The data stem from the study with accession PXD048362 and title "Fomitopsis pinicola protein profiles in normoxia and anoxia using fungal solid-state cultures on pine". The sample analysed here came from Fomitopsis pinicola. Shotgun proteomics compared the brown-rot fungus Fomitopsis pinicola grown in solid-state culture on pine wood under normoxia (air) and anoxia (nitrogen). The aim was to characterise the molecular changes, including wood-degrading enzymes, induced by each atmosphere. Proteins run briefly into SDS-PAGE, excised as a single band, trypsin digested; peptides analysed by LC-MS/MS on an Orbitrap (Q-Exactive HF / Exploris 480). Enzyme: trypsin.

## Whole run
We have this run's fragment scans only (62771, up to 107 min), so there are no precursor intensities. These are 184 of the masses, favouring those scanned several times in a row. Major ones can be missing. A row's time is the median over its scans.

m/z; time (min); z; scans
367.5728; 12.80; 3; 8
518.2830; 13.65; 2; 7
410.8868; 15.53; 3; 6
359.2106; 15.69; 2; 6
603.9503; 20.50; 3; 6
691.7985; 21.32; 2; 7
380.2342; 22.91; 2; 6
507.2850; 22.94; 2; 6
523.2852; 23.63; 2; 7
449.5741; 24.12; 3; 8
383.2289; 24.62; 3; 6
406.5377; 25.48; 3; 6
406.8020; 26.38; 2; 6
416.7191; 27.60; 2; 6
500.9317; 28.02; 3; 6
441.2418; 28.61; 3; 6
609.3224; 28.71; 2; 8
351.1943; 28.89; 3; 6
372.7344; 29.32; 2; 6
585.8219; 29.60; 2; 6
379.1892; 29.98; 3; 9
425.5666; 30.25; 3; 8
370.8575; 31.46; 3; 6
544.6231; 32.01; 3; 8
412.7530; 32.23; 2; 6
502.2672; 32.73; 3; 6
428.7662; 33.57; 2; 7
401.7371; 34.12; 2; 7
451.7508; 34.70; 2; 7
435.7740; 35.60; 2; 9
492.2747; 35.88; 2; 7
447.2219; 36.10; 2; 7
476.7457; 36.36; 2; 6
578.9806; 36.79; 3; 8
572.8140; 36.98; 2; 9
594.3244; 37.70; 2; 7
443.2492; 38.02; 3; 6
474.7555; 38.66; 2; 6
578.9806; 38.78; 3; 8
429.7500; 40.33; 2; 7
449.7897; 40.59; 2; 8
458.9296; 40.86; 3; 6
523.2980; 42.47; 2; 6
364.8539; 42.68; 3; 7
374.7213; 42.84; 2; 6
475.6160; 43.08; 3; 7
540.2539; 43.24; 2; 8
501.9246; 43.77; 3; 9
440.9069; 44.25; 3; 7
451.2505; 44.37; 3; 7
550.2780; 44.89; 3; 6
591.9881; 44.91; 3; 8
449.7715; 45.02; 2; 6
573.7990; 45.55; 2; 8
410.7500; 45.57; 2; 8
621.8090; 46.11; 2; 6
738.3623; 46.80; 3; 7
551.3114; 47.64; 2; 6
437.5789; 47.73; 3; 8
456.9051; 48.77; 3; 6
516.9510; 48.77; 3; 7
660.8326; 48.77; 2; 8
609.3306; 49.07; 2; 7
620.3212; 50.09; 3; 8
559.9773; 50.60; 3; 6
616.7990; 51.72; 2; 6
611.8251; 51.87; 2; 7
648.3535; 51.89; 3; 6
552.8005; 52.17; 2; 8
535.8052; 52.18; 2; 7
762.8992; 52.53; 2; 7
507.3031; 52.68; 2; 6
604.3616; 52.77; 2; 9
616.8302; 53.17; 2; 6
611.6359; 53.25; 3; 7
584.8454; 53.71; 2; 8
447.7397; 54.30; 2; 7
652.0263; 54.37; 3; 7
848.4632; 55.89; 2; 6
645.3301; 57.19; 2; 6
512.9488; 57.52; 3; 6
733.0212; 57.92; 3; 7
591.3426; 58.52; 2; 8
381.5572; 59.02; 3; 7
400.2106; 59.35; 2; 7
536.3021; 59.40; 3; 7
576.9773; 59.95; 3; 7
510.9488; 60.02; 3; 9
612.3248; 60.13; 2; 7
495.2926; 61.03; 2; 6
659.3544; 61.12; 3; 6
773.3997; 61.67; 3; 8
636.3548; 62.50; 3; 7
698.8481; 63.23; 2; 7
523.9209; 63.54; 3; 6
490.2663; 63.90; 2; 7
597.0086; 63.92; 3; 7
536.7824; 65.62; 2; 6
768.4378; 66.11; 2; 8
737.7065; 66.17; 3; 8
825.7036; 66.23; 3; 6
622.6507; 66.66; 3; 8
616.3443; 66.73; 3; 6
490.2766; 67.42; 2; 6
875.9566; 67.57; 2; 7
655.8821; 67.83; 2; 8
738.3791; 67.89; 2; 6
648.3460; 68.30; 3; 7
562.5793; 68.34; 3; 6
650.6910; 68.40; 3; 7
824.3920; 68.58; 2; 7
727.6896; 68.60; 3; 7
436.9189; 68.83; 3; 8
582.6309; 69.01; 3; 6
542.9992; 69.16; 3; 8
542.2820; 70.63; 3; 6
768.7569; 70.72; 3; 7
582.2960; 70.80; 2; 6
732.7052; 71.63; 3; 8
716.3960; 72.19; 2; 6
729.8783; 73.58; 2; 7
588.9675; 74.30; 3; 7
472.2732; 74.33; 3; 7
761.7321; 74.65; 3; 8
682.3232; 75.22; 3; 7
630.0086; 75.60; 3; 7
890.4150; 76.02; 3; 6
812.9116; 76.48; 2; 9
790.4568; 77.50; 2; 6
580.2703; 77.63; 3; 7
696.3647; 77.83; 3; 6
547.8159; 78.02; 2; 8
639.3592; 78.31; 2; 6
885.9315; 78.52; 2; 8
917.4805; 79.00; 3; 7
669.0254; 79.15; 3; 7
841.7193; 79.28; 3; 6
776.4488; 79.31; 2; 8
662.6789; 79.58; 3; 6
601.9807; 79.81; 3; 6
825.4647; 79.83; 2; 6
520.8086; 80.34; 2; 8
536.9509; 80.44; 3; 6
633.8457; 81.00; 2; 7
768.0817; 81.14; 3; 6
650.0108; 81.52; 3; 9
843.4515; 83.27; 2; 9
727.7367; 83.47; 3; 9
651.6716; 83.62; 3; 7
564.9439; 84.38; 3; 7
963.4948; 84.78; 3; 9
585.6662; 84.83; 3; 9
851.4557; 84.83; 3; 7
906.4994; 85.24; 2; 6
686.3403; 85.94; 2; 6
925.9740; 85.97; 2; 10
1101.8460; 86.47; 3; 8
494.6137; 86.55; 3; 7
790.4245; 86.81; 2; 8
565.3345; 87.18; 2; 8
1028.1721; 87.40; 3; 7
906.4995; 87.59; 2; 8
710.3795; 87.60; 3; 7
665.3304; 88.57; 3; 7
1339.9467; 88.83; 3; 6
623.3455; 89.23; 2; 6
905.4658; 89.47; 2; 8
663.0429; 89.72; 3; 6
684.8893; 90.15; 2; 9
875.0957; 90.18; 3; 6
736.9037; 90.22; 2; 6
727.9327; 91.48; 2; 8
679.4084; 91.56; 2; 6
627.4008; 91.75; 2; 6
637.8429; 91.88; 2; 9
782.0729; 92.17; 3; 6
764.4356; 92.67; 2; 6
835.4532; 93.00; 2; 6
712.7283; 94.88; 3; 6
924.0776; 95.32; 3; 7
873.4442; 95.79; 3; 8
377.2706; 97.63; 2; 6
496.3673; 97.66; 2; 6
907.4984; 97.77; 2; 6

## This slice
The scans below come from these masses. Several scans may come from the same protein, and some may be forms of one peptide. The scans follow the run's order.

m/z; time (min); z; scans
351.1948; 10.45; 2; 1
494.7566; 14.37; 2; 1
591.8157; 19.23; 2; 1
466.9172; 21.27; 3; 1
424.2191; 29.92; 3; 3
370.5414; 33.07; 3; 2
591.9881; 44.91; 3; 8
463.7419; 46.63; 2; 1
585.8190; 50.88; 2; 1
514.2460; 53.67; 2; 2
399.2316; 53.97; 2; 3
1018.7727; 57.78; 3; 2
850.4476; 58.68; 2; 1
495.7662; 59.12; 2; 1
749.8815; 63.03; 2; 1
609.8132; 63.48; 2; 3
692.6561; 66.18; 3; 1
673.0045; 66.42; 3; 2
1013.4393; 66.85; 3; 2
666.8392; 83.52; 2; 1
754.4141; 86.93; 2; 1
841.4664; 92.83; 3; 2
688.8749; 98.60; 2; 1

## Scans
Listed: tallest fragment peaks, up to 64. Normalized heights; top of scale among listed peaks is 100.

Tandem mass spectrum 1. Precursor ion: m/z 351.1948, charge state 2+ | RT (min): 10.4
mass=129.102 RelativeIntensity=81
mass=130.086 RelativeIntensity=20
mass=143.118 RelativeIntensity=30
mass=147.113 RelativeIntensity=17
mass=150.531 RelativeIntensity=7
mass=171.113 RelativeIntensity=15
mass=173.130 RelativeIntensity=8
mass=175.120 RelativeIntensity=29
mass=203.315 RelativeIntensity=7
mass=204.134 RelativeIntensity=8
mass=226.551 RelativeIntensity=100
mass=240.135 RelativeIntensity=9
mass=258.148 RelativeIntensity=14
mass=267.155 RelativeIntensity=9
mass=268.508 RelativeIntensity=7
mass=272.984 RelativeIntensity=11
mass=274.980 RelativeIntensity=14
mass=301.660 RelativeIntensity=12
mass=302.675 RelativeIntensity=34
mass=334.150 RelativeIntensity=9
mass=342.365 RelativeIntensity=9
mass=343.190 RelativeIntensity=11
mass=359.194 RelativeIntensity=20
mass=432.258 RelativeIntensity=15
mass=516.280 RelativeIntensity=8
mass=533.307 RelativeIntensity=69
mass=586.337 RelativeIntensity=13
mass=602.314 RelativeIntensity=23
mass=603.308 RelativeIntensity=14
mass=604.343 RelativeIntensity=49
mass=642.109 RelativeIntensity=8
Peak identities: y(1) +K at 147.113 | y(3) +PD at 359.194 | y(6) +AAT at 602.314 | y(6)++ at 301.660 | b(2) +VA at 171.113 | y(1)-H2O at 129.102 | y(1)-NH3 at 130.086 | a(2) at 143.118
Sequences that fit:
1. VAATPDK (0.55)

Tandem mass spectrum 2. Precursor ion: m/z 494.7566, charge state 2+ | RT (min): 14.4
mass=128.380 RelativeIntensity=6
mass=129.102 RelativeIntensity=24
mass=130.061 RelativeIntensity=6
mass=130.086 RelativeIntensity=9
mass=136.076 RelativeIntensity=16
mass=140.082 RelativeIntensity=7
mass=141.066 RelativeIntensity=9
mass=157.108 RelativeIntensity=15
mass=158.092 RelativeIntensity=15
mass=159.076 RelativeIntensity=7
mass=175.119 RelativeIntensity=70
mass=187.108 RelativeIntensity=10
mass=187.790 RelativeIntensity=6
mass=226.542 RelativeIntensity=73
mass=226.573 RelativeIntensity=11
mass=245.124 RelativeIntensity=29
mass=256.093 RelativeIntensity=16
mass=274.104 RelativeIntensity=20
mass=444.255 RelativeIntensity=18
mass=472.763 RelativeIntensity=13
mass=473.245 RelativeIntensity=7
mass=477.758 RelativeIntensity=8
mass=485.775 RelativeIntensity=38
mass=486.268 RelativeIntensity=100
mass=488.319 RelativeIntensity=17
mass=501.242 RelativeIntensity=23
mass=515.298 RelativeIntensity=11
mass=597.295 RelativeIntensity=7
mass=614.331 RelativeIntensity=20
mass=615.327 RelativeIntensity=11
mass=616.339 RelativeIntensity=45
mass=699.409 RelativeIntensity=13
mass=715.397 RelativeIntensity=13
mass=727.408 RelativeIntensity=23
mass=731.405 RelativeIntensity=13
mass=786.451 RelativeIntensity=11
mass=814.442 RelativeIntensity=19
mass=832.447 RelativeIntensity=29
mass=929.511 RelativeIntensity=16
Peak identities: y(1) +R at 175.119 | y(4) +PTA at 444.255 | y(6) +TA at 616.339 | b(2) +AS at 159.076 | b(3) +D at 274.104 | y(1)-H2O at 157.108 | y(1)-NH3 at 158.092 | b(2)-H2O at 141.066 | b(3)-H2O at 256.093
Sequences that fit:
1. ASDVTAPTAR (0.99)

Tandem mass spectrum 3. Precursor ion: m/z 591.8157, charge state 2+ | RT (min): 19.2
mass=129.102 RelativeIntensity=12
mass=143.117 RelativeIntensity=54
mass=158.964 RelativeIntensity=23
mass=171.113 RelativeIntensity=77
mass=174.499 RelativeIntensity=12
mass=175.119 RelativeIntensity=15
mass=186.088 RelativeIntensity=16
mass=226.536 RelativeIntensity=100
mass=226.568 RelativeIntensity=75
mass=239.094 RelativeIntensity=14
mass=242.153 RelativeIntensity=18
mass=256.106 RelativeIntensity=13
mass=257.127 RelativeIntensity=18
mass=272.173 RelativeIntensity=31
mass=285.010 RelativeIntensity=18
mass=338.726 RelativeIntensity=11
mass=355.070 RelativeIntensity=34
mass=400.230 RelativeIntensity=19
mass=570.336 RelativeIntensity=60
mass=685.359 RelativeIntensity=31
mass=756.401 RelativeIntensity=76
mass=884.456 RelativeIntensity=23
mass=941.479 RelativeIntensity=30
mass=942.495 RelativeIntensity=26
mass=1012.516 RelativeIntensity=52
Peak identities: y(1) +R at 175.119 | y(2) +P at 272.173 | y(3) +Q at 400.230 | y(5) +GI at 570.336 | y(6) +D at 685.359 | y(7) +A at 756.401 | y(8) +Q at 884.456 | y(9) +G at 941.479 | y(10) +A at 1012.516 | b(2) +VA at 171.113 | b(3) +A at 242.153 | a(2) at 143.117 | int GQ at 186.088 | int AGQ at 257.127
Sequences that fit:
1. VAAGQADGIQPR (0.99)

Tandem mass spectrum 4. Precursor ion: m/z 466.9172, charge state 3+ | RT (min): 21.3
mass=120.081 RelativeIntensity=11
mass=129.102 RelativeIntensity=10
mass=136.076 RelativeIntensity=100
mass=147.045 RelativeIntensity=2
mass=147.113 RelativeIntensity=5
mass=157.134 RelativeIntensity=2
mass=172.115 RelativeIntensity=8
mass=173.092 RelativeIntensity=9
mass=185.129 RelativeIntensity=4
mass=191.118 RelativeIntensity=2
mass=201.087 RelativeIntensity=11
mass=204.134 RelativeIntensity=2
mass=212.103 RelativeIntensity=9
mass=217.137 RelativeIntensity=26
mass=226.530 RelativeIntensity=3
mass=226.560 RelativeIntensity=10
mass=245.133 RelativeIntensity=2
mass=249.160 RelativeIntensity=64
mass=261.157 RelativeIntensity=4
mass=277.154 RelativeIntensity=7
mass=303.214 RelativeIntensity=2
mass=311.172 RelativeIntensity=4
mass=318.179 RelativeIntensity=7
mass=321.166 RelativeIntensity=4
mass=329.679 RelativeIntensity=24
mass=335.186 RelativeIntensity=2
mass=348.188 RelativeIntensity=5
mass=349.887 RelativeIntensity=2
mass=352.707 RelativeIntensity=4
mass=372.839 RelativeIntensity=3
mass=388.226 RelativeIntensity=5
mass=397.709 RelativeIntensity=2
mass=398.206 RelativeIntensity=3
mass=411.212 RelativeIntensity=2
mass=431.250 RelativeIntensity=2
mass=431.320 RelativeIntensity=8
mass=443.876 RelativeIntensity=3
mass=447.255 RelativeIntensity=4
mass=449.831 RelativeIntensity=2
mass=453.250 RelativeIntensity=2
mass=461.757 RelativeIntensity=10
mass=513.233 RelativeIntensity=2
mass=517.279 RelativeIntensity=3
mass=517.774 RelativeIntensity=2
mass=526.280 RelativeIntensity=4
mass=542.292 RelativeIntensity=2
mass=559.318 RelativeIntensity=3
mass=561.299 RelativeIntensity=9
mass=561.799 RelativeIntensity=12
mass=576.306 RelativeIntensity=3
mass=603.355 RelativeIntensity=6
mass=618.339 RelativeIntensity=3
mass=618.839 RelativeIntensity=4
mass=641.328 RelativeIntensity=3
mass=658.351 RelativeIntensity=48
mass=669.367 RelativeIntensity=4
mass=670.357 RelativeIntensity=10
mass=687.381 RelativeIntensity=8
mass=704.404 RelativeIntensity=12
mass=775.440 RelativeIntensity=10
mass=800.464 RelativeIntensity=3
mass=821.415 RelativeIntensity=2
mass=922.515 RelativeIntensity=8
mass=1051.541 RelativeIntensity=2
Peak identities: y(1) +K at 147.113 | y(2) +R at 303.214 | y(5) +GDK at 603.355 | y(6) +T at 704.404 | y(6)++ at 352.707 | y(7) +A at 775.440 | y(7)++ at 388.226 | y(8) +F at 922.515 | y(8)++ at 461.757 | y(9) +E at 1051.541 | y(9)++ at 526.280 | y(10)++ +A at 561.799 | y(11)++ +L at 618.339 | b(2) +YL at 277.154 | b(3) +A at 348.188 | y(1)-H2O at 129.102 | y(6)-NH3 at 687.381 | y(8)-NH3++ at 453.250 | y(9)-H2O++ at 517.279 | y(9)-NH3++ at 517.774 | a(2) at 249.160 | int LA-CO at 157.134 | int AT at 173.092 | int LA at 185.129 | int AE at 201.087 | F immonium at 120.081 | Y immonium at 136.076 | y(11)++ iso1 at 618.839
Sequences that fit:
1. YLAEFATGDKRK (0.99)
Likely also present: MIQQLGGGK/2 at m/z 466.26, with y(2) at 204.134 | b(2) at 245.133 | y(3) at 261.157 | y(4) at 318.179 | y(6) at 559.318 | y(8) at 800.464

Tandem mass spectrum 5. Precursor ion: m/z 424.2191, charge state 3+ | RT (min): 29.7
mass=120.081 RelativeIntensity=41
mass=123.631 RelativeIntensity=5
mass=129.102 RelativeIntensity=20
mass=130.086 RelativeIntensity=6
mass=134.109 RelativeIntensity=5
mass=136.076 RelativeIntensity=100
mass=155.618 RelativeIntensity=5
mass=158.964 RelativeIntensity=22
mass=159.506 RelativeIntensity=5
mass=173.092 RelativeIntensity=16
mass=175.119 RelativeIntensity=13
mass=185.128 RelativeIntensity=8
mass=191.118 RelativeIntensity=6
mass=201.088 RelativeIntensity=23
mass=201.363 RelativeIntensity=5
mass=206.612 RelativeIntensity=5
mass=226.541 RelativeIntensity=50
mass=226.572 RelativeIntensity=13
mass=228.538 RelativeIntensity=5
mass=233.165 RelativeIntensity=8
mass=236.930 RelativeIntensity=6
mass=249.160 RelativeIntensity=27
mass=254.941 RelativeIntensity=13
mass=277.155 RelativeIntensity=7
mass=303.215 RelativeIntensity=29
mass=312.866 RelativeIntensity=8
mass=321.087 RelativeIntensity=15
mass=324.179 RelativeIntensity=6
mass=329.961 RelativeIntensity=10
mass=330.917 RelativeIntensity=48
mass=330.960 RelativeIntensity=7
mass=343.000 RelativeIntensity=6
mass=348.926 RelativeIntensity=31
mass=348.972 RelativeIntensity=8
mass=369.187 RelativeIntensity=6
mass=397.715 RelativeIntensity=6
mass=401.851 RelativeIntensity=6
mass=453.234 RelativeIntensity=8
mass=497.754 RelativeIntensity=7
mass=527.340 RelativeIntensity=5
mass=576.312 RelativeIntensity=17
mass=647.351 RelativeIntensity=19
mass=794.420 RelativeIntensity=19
Relative to scan 4, this peptide measures about 128.09 Da lighter. Shared peaks include that scan's b(2). Moved by the same mass, divided by the ion's charge: scan 4's y(2) to 175.119 (y(1) here), y(6) to 576.312 (y(5) here), y(7) to 647.351 (y(6) here), y(7)++ to 324.179 (y(6)++ here), y(8) to 794.420 (y(7) here).
Peak identities: y(1) +R at 175.119 | y(2) +K at 303.215 | y(5) +TGD at 576.312 | y(6) +A at 647.351 | y(6)++ at 324.179 | y(7) +F at 794.420 | y(7)++ at 397.715 | y(9)++ +AE at 497.754 | b(2) +YL at 277.155 | y(8)-H2O++ at 453.234 | a(2) at 249.160 | int AT at 173.092 | int LA at 185.128 | int AE at 201.088 | F immonium at 120.081 | Y immonium at 136.076
Sequences that fit:
1. YLAEFATGDKR (0.99)

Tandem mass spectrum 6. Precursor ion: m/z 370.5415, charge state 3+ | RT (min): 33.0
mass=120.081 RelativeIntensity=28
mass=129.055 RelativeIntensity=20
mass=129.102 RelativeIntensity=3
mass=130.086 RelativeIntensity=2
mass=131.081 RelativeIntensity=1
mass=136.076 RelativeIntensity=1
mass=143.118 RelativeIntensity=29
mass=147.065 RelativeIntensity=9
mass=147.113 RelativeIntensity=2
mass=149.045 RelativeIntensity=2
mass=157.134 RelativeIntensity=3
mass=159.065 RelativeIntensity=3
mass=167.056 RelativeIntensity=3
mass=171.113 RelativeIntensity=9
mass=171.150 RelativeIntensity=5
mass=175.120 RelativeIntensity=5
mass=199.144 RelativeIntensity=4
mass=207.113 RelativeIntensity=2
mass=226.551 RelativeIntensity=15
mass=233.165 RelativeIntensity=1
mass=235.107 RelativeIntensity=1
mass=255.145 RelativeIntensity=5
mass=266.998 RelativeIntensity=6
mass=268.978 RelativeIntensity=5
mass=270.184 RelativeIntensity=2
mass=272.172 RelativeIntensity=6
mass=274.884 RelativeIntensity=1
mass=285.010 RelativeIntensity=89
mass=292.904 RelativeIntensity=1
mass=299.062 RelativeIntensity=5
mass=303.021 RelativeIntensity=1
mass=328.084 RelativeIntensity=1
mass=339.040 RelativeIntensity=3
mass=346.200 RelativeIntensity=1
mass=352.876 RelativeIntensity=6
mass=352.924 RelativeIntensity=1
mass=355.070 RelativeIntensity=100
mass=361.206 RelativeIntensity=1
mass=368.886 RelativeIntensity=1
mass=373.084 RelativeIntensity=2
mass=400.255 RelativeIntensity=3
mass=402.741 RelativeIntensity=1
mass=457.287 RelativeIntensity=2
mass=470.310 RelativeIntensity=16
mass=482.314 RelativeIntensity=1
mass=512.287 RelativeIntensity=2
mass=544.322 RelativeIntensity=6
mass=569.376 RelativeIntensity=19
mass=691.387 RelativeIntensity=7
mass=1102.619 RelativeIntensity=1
Peak identities: y(1) +R at 175.120 | y(2) +P at 272.172 | y(4) +GK at 457.287 | y(5) +S at 544.322 | y(6) +F at 691.387 | y(6)++ at 346.200 | y(7)++ +L at 402.741 | b(2) +FS at 235.107 | y(2)-NH3 at 255.145 | a(2) at 207.113 | F immonium at 120.081
Sequences that fit:
1. FSALFSGKPR (0.90)

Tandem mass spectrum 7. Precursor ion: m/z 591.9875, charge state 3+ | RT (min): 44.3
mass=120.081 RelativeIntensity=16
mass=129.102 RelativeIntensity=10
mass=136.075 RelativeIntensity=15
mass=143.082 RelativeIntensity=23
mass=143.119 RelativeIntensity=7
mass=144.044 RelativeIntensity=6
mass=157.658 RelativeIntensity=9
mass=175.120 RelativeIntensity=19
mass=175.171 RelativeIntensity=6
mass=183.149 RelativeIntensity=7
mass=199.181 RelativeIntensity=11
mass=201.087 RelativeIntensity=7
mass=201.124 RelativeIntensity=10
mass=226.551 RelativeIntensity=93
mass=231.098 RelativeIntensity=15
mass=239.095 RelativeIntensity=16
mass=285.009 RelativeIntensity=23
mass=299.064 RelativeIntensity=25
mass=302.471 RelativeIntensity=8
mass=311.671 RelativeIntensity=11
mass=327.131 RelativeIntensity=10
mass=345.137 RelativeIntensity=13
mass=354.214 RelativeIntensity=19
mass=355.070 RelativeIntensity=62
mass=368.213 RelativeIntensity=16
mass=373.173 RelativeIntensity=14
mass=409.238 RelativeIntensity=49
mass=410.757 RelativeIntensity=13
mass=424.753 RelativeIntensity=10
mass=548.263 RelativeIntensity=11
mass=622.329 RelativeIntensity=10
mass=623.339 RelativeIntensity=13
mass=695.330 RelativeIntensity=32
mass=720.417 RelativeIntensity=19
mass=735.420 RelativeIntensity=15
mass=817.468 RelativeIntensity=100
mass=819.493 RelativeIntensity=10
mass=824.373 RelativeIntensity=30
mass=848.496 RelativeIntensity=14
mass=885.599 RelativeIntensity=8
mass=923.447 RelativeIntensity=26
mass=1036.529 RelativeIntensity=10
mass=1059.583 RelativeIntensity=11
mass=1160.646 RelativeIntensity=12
Peak identities: y(1) +R at 175.120 | y(6) at 720.417 | y(7) +P at 817.468 | y(7)++ at 409.238 | y(10) +TEL at 1160.646 | b(2) +AA at 143.082 | b(4) +SD at 345.137 | b(4)-H2O at 327.131 | b(11)-H2O at 1036.529 | int ASDV at 373.173
Sequences that fit:
1. AASDVAVTELPPTHPIR (0.90)
Likely also present: AGVKHEILVEFC(+57.02)NVR/3 at m/z 590.98, with y(4) at 548.263 | b(6) at 622.329 | y(5) at 695.330 | b(7) at 735.420 | y(6) at 824.373 | b(8) at 848.496 | y(7) at 923.447

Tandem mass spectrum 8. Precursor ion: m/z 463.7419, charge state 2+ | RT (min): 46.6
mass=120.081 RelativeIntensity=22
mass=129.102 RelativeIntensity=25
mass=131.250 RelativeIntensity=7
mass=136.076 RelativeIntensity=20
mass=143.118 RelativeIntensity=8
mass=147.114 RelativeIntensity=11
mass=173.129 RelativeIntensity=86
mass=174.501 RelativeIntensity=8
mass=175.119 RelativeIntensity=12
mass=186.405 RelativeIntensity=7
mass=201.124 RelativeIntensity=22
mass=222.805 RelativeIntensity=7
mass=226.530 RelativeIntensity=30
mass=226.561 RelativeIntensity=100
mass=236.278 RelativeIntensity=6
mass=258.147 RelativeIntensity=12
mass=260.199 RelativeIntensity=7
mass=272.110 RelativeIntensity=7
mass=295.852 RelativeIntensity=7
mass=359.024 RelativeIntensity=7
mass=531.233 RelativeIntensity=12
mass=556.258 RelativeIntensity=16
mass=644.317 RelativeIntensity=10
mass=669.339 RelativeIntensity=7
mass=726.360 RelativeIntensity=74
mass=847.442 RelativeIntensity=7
Peak identities: y(1) +R at 175.119 | y(4) +SYM at 556.258 | y(5) +L at 669.339 | y(6) +G at 726.360 | b(2) +SL at 201.124 | b(3) +G at 258.147 | a(2) at 173.129 | Y immonium at 136.076
Sequences that fit:
1. SLGLSYMR (0.98)

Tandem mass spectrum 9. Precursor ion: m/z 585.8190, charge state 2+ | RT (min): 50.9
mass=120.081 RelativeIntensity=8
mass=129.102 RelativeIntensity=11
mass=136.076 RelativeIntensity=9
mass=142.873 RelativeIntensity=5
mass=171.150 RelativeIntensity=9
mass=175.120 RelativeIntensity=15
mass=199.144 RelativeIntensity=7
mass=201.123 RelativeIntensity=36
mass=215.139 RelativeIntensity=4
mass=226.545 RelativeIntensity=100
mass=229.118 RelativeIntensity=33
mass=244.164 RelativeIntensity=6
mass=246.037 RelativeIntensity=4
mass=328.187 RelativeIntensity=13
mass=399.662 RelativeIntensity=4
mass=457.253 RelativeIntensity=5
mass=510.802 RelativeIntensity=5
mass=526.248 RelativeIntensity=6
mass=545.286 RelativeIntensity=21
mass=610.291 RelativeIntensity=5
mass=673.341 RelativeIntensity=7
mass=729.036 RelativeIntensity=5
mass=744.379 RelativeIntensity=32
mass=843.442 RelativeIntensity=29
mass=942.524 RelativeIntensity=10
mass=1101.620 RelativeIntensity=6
Peak identities: y(1) +R at 175.120 | y(4) +PC(+57.02)L at 545.286 | y(5) +Q at 673.341 | y(6) +A at 744.379 | y(7) +V at 843.442 | y(8) +V at 942.524 | b(2) +DI at 229.118 | b(3) +V at 328.187 | a(2) at 201.123 | int VV-CO at 171.150 | int VV at 199.144
Sequences that fit:
1. DIVVAQPC(+57.02)LR (0.99)

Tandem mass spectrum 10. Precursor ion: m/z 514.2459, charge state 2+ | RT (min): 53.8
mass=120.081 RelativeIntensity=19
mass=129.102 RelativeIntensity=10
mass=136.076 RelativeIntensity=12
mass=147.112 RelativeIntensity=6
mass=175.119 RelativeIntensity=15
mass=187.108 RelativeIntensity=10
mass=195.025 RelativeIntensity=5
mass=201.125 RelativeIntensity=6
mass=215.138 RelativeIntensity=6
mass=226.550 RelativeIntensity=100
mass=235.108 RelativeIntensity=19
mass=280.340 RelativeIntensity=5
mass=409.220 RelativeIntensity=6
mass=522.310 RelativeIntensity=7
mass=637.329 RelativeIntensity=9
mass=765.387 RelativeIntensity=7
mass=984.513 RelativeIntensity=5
Peak identities: y(1) +R at 175.119 | y(3) +YA at 409.220 | y(4) +L at 522.310 | y(5) +D at 637.329 | y(6) +Q at 765.387 | a(2) at 235.108 | F immonium at 120.081 | Y immonium at 136.076
Sequences that fit:
1. DFQDLYAR (0.99)

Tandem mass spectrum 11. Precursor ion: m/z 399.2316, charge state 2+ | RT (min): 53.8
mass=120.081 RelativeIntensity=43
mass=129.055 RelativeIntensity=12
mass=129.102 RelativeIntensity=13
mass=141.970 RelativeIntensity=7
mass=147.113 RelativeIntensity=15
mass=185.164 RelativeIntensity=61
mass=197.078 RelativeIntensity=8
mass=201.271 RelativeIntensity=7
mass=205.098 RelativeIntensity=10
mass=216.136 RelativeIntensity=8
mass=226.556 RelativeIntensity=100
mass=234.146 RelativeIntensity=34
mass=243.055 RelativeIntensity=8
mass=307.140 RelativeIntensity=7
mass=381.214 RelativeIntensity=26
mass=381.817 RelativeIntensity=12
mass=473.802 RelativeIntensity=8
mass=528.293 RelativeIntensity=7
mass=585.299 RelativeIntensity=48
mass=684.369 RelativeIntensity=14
Peak identities: y(1) +K at 147.113 | y(2) +S at 234.146 | y(3) +F at 381.214 | y(5) +GF at 585.299 | y(6) +V at 684.369 | y(1)-H2O at 129.102 | y(2)-H2O at 216.136 | a(2) at 185.164 | int GF at 205.098 | F immonium at 120.081
Sequences that fit:
1. LVGFFSK (0.90)

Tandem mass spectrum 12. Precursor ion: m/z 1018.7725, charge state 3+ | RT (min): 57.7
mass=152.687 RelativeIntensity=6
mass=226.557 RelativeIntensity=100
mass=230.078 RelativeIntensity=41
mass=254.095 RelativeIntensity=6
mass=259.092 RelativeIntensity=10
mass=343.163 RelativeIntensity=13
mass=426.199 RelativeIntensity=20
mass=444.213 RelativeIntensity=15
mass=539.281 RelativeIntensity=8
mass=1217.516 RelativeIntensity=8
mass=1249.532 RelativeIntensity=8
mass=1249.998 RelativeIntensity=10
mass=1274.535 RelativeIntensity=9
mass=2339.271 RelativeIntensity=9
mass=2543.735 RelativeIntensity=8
Peak identities: y(12) at 1274.535 | y(22)++ at 1249.532 | b(2) +DN at 230.078 | b(3) +L at 343.163 | b(4) +T at 444.213 | y(2)-H2O at 259.092 | y(22)-CH4SO++ at 1217.516 | b(4)-H2O at 426.199 | b(5)-H2O at 539.281
Sequences that fit:
1. DNLTLWTSDM(+15.99)QESDKPGEKEDEAAAEE (0.60)

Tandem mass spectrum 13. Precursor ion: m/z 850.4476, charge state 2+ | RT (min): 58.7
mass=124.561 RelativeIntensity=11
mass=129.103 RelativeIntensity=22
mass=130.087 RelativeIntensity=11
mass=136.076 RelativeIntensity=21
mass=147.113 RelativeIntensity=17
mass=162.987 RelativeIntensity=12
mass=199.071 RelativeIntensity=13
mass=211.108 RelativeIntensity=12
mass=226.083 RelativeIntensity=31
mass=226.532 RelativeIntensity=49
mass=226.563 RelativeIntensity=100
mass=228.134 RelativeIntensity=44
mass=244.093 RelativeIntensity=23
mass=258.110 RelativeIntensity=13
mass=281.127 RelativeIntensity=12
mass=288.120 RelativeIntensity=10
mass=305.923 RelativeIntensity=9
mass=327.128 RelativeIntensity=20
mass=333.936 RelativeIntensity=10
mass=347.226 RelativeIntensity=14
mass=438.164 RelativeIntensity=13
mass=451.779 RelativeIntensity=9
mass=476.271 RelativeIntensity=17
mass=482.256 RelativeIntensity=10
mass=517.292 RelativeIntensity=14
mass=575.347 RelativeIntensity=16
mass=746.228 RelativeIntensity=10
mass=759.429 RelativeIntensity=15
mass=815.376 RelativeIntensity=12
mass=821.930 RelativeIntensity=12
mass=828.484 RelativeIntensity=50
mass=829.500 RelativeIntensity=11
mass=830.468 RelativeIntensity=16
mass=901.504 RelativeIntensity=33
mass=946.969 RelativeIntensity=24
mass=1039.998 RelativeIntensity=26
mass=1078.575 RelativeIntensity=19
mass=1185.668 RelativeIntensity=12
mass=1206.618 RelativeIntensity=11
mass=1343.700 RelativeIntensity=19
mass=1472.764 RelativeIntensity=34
Peak identities: y(1) +K at 147.113 | y(4) +LQE at 517.292 | y(6) +LE at 759.429 | y(7) +A at 830.468 | y(8) +A at 901.504 | y(11) +NGL at 1185.668 | y(13) +SA at 1343.700 | y(14) +E at 1472.764 | b(2) +VQ at 228.134 | y(1)-H2O at 129.103 | y(1)-NH3 at 130.087 | b(2)-NH3 at 211.108 | int ESA at 288.120
Sequences that fit:
1. VQESANGLAALELQEK (0.99)

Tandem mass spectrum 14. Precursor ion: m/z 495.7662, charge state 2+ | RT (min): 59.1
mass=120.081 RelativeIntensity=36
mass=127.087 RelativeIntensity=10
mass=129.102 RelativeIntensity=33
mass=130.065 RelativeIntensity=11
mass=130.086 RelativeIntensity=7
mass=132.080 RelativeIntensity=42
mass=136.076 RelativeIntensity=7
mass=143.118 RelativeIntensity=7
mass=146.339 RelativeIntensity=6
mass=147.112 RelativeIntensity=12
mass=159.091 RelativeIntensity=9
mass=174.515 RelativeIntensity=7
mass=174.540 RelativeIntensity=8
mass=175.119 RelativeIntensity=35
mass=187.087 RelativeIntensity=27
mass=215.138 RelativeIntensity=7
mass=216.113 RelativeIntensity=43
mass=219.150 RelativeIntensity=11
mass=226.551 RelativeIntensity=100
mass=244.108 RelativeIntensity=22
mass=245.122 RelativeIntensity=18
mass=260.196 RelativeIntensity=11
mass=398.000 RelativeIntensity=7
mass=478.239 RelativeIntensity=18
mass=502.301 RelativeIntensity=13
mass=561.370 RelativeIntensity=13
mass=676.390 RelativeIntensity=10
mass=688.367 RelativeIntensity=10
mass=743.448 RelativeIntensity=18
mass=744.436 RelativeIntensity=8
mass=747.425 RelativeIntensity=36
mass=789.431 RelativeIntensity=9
Peak identities: y(1) +K at 147.112 | y(2) +L at 260.196 | y(5) +TSL at 561.370 | y(6) +D at 676.390 | y(7) +A at 747.425 | b(2) +GW at 244.108 | y(1)-H2O at 129.102 | y(1)-NH3 at 130.086 | a(2) at 216.113 | W immonium at 159.091
Sequences that fit:
1. GWADTSLLK (0.99)

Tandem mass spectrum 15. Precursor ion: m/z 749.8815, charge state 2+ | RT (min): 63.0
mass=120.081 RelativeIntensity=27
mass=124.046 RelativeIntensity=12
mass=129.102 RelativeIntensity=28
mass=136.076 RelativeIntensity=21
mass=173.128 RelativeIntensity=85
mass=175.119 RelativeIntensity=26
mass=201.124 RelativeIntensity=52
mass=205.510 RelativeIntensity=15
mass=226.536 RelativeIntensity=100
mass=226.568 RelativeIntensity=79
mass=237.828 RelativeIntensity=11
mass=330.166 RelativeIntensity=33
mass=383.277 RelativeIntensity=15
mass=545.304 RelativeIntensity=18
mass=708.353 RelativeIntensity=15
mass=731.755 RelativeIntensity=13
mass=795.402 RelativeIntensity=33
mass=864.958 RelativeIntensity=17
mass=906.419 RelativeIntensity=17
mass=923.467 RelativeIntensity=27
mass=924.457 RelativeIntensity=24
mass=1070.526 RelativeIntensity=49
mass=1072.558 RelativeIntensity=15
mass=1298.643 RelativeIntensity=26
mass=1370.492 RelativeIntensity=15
Peak identities: y(1) +R at 175.119 | y(5) at 545.304 | y(7) +SY at 795.402 | y(8) +Q at 923.467 | y(9) +F at 1070.526 | y(11) +EV at 1298.643 | b(2) +TV at 201.124 | b(3) +E at 330.166 | a(2) at 173.128 | F immonium at 120.081 | Y immonium at 136.076
Sequences that fit:
1. TVEVFQSYGLAER (0.99)

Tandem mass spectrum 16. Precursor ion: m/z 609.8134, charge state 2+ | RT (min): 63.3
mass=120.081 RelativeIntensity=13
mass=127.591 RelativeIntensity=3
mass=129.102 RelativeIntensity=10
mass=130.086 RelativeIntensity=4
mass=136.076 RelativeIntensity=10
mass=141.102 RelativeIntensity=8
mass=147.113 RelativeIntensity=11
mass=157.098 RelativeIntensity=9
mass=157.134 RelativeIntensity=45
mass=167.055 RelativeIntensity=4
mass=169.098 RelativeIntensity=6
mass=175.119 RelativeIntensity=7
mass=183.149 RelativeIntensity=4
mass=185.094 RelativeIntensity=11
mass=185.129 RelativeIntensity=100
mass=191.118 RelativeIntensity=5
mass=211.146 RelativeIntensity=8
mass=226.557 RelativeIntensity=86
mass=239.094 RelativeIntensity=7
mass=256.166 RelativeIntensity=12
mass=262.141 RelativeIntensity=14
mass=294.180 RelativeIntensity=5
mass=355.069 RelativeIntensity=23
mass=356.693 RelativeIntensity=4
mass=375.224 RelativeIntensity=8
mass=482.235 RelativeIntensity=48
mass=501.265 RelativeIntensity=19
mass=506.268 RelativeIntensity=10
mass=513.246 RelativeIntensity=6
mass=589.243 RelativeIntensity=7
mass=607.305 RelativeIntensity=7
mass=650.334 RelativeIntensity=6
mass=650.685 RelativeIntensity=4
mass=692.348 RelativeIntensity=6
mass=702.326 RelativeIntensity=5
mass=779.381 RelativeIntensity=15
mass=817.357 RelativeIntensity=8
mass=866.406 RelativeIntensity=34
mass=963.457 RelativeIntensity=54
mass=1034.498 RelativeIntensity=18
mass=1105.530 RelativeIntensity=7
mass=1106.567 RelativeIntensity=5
Peak identities: y(1) +K at 147.113 | y(2) +D at 262.141 | y(3) +L at 375.224 | y(6) +AWM(+15.99) at 779.381 | y(7) +S at 866.406 | y(8) +P at 963.457 | y(8)++ at 482.235 | y(9) +A at 1034.498 | y(10) +A at 1105.530 | b(2) +LA at 185.129 | b(3) +A at 256.166 | y(1)-H2O at 129.102 | y(1)-NH3 at 130.086 | a(2) at 157.134 | int AP-CO at 141.102 | int PS-CO at 157.098 | int AP at 169.098 | int PS at 185.094 | int PSAWM(+15.99) at 589.243 | int PSAWM(+15.99)L at 702.326
Sequences that fit:
1. LAAPSAWM(+15.99)LDK (0.98)

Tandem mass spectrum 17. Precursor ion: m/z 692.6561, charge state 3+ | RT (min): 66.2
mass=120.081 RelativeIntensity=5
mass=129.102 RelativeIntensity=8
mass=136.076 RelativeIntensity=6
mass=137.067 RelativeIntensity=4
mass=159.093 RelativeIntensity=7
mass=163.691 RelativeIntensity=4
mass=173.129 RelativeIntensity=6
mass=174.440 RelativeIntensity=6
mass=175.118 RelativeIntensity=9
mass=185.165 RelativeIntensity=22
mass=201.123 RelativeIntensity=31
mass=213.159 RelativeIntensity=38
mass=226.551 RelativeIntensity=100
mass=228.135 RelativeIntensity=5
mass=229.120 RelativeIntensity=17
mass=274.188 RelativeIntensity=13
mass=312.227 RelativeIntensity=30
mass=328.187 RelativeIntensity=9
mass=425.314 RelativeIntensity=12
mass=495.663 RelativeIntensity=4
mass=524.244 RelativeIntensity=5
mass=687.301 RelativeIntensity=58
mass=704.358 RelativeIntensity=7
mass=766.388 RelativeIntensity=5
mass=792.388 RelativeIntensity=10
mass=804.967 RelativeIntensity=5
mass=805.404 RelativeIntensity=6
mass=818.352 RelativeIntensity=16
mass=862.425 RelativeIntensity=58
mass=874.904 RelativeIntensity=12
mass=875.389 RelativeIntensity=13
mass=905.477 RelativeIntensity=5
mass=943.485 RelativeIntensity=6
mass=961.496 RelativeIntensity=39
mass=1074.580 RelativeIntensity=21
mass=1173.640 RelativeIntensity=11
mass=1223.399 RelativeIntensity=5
Peak identities: y(1) +R at 175.118 | y(8)++ at 524.244 | y(11)++ +PND at 687.301 | y(13)++ +FD at 818.352 | y(14)++ +I at 874.904 | b(2) +DL at 229.120 | b(3) +V at 328.187 | a(2) at 201.123 | F immonium at 120.081
Sequences that fit:
1. DLVIFDPNDAEEEERER (0.90)
Likely also present: VIVIVGTVTDDVR/2 at m/z 693.40, with b(2) at 213.159 | y(2) at 274.188 | b(3) at 312.227 | b(4) at 425.314 | y(6) at 704.358 | y(7) at 805.404 | y(9) at 961.496 | y(10) at 1074.580

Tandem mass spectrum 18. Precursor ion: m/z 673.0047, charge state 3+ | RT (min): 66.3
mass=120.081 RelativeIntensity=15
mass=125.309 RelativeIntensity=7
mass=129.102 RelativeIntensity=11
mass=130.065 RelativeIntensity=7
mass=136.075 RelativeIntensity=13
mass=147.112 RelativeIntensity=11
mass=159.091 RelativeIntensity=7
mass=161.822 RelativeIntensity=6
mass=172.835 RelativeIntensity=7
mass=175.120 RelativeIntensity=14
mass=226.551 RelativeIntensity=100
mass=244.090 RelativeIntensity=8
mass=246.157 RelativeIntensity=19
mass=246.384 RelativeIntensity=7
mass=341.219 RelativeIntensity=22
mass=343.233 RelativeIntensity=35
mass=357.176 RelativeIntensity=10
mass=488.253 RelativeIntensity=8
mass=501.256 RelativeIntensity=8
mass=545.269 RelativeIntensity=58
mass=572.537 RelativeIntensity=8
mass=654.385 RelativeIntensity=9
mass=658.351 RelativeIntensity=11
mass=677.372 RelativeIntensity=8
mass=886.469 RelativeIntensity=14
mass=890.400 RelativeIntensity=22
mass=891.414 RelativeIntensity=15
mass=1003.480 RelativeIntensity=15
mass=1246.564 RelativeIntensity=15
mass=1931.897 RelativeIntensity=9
Peak identities: y(1) +R at 175.120 | y(2) +A at 246.157 | y(5) +PSD at 545.269 | y(6) +L at 658.351 | y(8) +DL at 886.469 | b(8) at 890.400 | b(9) +I at 1003.480 | b(11) +QD at 1246.564 | int IQD at 357.176 | Y immonium at 136.075
Sequences that fit:
1. ASDARPYEIQDLLPSDAR (0.90)

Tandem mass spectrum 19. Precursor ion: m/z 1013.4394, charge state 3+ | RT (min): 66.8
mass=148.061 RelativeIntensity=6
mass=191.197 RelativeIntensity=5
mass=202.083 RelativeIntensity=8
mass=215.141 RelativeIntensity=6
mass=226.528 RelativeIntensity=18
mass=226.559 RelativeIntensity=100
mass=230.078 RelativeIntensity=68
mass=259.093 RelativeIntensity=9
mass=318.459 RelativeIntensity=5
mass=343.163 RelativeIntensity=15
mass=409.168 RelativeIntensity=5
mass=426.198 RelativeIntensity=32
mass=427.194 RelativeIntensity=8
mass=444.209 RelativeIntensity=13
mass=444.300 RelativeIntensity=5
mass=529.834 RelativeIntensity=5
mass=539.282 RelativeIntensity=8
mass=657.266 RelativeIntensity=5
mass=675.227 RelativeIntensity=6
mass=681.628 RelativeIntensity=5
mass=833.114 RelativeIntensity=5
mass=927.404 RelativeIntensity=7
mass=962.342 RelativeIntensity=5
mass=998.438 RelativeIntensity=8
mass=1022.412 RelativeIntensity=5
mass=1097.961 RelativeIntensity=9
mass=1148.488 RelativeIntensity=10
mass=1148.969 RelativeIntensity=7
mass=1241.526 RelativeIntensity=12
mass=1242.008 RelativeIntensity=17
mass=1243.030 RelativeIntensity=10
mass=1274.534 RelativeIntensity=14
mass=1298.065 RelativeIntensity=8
Peak identities: y(1) +E at 148.061 | y(12) at 1274.534 | y(20)++ at 1097.961 | y(21)++ +T at 1148.488 | y(22)++ +W at 1241.526 | y(23)++ +L at 1298.065 | b(2) +DN at 230.078 | b(3) +L at 343.163 | b(4) +T at 444.209 | y(2)-H2O at 259.093 | b(4)-H2O at 426.198 | b(5)-H2O at 539.282 | a(2) at 202.083 | int LT at 215.141
Sequences that fit:
1. DNLTLWTSDMQESDKPGEKEDEAAAEE (0.90)

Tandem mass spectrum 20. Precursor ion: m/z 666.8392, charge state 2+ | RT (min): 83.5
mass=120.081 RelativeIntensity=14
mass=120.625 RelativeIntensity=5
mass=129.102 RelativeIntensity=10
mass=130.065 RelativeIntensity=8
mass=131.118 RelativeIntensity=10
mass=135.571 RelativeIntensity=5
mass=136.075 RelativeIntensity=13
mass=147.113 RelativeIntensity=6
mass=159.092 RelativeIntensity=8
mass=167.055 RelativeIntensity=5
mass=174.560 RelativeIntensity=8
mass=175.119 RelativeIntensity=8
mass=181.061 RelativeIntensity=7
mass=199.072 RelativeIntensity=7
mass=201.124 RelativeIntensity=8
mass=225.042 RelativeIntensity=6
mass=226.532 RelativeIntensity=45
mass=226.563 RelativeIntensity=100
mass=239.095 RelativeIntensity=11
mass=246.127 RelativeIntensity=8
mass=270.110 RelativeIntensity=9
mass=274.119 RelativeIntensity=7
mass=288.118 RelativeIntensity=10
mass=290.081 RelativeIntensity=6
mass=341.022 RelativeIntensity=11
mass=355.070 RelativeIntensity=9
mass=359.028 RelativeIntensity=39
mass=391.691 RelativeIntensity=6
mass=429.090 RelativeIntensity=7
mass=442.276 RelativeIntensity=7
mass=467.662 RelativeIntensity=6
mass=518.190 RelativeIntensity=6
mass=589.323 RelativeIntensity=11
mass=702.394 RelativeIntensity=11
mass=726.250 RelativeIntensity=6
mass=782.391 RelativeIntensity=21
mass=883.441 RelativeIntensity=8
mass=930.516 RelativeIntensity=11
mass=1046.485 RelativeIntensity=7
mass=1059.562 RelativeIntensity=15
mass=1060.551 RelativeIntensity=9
Peak identities: y(1) +K at 147.113 | y(5) at 589.323 | y(6) +L at 702.394 | y(8) +DI at 930.516 | y(9) +E at 1059.562 | b(2) +IC(+57.02) at 274.119 | b(4) +ED at 518.190 | y(1)-H2O at 129.102 | a(2) at 246.127
Sequences that fit:
1. IC(+57.02)EDILDVLDK (0.90)

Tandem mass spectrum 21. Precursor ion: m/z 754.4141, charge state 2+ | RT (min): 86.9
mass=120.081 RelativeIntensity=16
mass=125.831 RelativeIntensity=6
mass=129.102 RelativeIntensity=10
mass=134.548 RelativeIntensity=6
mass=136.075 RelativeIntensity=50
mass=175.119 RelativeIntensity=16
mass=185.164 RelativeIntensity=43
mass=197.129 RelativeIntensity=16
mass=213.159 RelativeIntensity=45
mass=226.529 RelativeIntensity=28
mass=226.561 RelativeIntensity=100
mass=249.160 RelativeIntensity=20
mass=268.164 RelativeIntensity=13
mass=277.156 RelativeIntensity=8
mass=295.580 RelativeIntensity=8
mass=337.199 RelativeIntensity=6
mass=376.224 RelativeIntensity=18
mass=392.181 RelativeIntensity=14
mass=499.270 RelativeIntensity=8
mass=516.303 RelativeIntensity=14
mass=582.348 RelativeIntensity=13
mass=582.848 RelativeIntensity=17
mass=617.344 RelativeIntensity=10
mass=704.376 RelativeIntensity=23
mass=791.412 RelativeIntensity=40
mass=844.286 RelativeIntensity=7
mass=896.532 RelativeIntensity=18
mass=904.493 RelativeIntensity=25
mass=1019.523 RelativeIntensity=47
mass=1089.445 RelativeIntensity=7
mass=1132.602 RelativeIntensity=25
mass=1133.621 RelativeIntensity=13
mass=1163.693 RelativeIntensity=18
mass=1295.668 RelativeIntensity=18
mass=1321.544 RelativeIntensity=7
Peak identities: y(1) +R at 175.119 | y(4) +PLM at 516.303 | y(5) +T at 617.344 | y(6) +S at 704.376 | y(7) +S at 791.412 | y(8) +L at 904.493 | y(9) +D at 1019.523 | y(10) +L at 1132.602 | y(11) +Y at 1295.668 | b(2) +LV at 213.159 | b(3) +Y at 376.224 | y(4)-NH3 at 499.270 | a(2) at 185.164 | int YL-CO at 249.160 | int YL at 277.156 | int YLD at 392.181 | Y immonium at 136.075
Sequences that fit:
1. LVYLDLSSTPLMR (0.99)

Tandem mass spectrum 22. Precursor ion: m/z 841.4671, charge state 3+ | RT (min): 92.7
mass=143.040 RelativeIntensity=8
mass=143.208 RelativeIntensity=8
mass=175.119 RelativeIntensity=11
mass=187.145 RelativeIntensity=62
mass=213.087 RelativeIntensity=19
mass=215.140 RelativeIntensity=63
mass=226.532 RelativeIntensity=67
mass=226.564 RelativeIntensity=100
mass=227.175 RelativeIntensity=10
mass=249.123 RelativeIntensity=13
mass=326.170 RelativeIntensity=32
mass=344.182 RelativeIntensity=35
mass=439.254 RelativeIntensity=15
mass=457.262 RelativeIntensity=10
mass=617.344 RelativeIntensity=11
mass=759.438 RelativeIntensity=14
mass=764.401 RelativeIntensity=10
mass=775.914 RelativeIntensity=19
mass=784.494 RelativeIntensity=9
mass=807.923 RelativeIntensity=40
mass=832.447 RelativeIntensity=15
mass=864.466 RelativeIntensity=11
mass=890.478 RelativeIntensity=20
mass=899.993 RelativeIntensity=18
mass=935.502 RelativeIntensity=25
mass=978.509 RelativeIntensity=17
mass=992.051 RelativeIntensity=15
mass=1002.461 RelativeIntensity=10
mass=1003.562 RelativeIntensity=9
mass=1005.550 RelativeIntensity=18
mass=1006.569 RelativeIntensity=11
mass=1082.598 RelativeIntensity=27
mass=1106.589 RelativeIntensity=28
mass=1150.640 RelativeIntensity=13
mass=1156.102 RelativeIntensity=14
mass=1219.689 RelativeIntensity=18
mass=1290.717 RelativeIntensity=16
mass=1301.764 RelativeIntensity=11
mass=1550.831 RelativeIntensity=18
Peak identities: y(1) +R at 175.119 | y(7) at 832.447 | y(9) +HL at 1082.598 | y(15)++ at 807.923 | y(16)++ +L at 864.466 | y(17)++ +A at 899.993 | y(18)++ +A at 935.502 | y(19)++ +L at 992.051 | b(2) +IT at 215.140 | y(6)-NH3++ at 344.182 | a(2) at 187.145 | int PDL at 326.170 | int PDLL at 439.254
Sequences that fit:
1. ITPDLLAALGTSSTVHLQSLSLER (0.90)
Likely also present: TLELIDTTSPYALTGAIFAQDRK/3 at m/z 842.11, with b(4) at 457.262 | y(6) at 764.401 | y(9) at 1005.550 | y(10) at 1106.589 | y(12) at 1290.717 | y(14) at 1550.831

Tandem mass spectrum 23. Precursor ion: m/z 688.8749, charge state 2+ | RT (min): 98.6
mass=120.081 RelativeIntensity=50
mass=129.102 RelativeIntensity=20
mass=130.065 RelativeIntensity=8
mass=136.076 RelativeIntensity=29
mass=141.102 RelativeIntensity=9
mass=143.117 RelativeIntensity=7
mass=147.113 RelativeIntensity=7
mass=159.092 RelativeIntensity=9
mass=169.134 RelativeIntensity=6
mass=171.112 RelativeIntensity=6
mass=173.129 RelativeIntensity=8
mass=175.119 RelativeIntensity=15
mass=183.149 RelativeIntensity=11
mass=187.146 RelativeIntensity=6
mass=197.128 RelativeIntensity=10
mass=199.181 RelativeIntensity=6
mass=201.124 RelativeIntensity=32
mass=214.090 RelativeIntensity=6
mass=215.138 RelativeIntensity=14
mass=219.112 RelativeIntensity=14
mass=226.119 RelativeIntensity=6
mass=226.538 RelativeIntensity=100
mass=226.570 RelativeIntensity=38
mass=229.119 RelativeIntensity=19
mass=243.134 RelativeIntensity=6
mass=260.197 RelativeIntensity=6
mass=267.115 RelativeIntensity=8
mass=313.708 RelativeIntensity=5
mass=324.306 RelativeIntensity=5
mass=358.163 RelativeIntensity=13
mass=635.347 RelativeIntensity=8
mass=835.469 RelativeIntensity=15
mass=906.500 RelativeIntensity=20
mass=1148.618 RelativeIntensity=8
Peak identities: y(1) +R at 175.119 | y(5) at 635.347 | y(7) +TV at 835.469 | y(8) +A at 906.500 | y(10) +EL at 1148.618 | b(2) +DI at 229.119 | b(3) +E at 358.163 | a(2) at 201.124 | F immonium at 120.081
Sequences that fit:
1. DIELATVAEFLR (0.99)

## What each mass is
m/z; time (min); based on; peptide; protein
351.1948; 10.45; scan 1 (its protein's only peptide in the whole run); VAATPDK (uncertain); Uncharacterized protein (S8EP09), if the peptide is right (rests on one peptide)
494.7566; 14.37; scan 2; ASDVTAPTAR; FAD-binding domain-containing protein (S8ED85)
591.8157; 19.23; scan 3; VAAGQADGIQPR; FAD-binding domain-containing protein (S8ED85)
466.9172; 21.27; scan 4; YLAEFATGDKRK; 14-3-3 domain-containing protein (S8E5Z7)
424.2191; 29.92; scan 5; YLAEFATGDKR; 14-3-3 domain-containing protein (S8E5Z7)
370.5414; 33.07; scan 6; FSALFSGKPR; FAD-binding domain-containing protein (S8ED85)
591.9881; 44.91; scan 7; AASDVAVTELPPTHPIR; 14-3-3 domain-containing protein (S8E5Z7)
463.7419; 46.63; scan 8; SLGLSYMR; Uncharacterized protein (S8EN94)
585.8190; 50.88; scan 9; DIVVAQPC(+57.02)LR; Uncharacterized protein (S8EN94)
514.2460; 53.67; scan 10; DFQDLYAR; Dienelactone hydrolase domain-containing protein (S8EH26)
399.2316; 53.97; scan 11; LVGFFSK; Dienelactone hydrolase domain-containing protein (S8EH26)
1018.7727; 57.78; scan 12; DNLTLWTSDM(+15.99)QESDKPGEKEDEAAAEE (uncertain); 14-3-3 domain-containing protein (S8E5Z7), if the peptide is right
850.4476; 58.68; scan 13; VQESANGLAALELQEK; Uncharacterized protein (S8EN94)
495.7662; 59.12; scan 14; GWADTSLLK; FAD-binding domain-containing protein (S8ED85)
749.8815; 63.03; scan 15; TVEVFQSYGLAER; FAD-binding domain-containing protein (S8ED85)
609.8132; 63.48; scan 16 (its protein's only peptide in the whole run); LAAPSAWM(+15.99)LDK; 40S ribosomal protein S4 (A0A165NTI6) (rests on one peptide)
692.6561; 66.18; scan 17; DLVIFDPNDAEEEERER; Uncharacterized protein (S8EN94)
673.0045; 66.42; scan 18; ASDARPYEIQDLLPSDAR; FAD-binding domain-containing protein (S8ED85)
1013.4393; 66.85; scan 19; DNLTLWTSDMQESDKPGEKEDEAAAEE; 14-3-3 domain-containing protein (S8E5Z7)
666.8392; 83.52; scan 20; IC(+57.02)EDILDVLDK; 14-3-3 domain-containing protein (S8E5Z7)
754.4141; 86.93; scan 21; LVYLDLSSTPLMR; Uncharacterized protein (S8EN94)
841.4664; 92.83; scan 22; ITPDLLAALGTSSTVHLQSLSLER; Uncharacterized protein (S8EN94)
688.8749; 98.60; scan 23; DIELATVAEFLR; Uncharacterized protein (S8EN94)

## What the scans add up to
- Scans 2, 3, 6, 14, 15 and 18: 6 peptides of FAD-binding domain-containing protein (FOMPIDRAFT_1159493, S8ED85, Fomitopsis schrenkii). These scans cover residues 46-70, 98-107, 355-363, 383-392 and 454-471 of its 605 residues.
- Scans 4, 5, 7, 19 and 20: 5 peptides of 14-3-3 domain-containing protein (FOMPIDRAFT_1031284, S8E5Z7, Fomitopsis schrenkii). These scans cover residues 98-108, 133-144, 156-172 and 228-254 of its 254 residues. Scan 12 may belong here too.
- Scans 8, 9, 13, 17, 21, 22 and 23: 7 peptides of Uncharacterized protein (FOMPIDRAFT_1138867, S8EN94, Fomitopsis schrenkii). These scans cover residues 128-143, 300-316, 421-444, 501-513 and 518-547 of its 724 residues.
- Scans 10 and 11: 2 peptides of Dienelactone hydrolase domain-containing protein (FOMPIDRAFT_1113931, S8EH26, Fomitopsis schrenkii). These scans cover residues 244-258 of its 265 residues.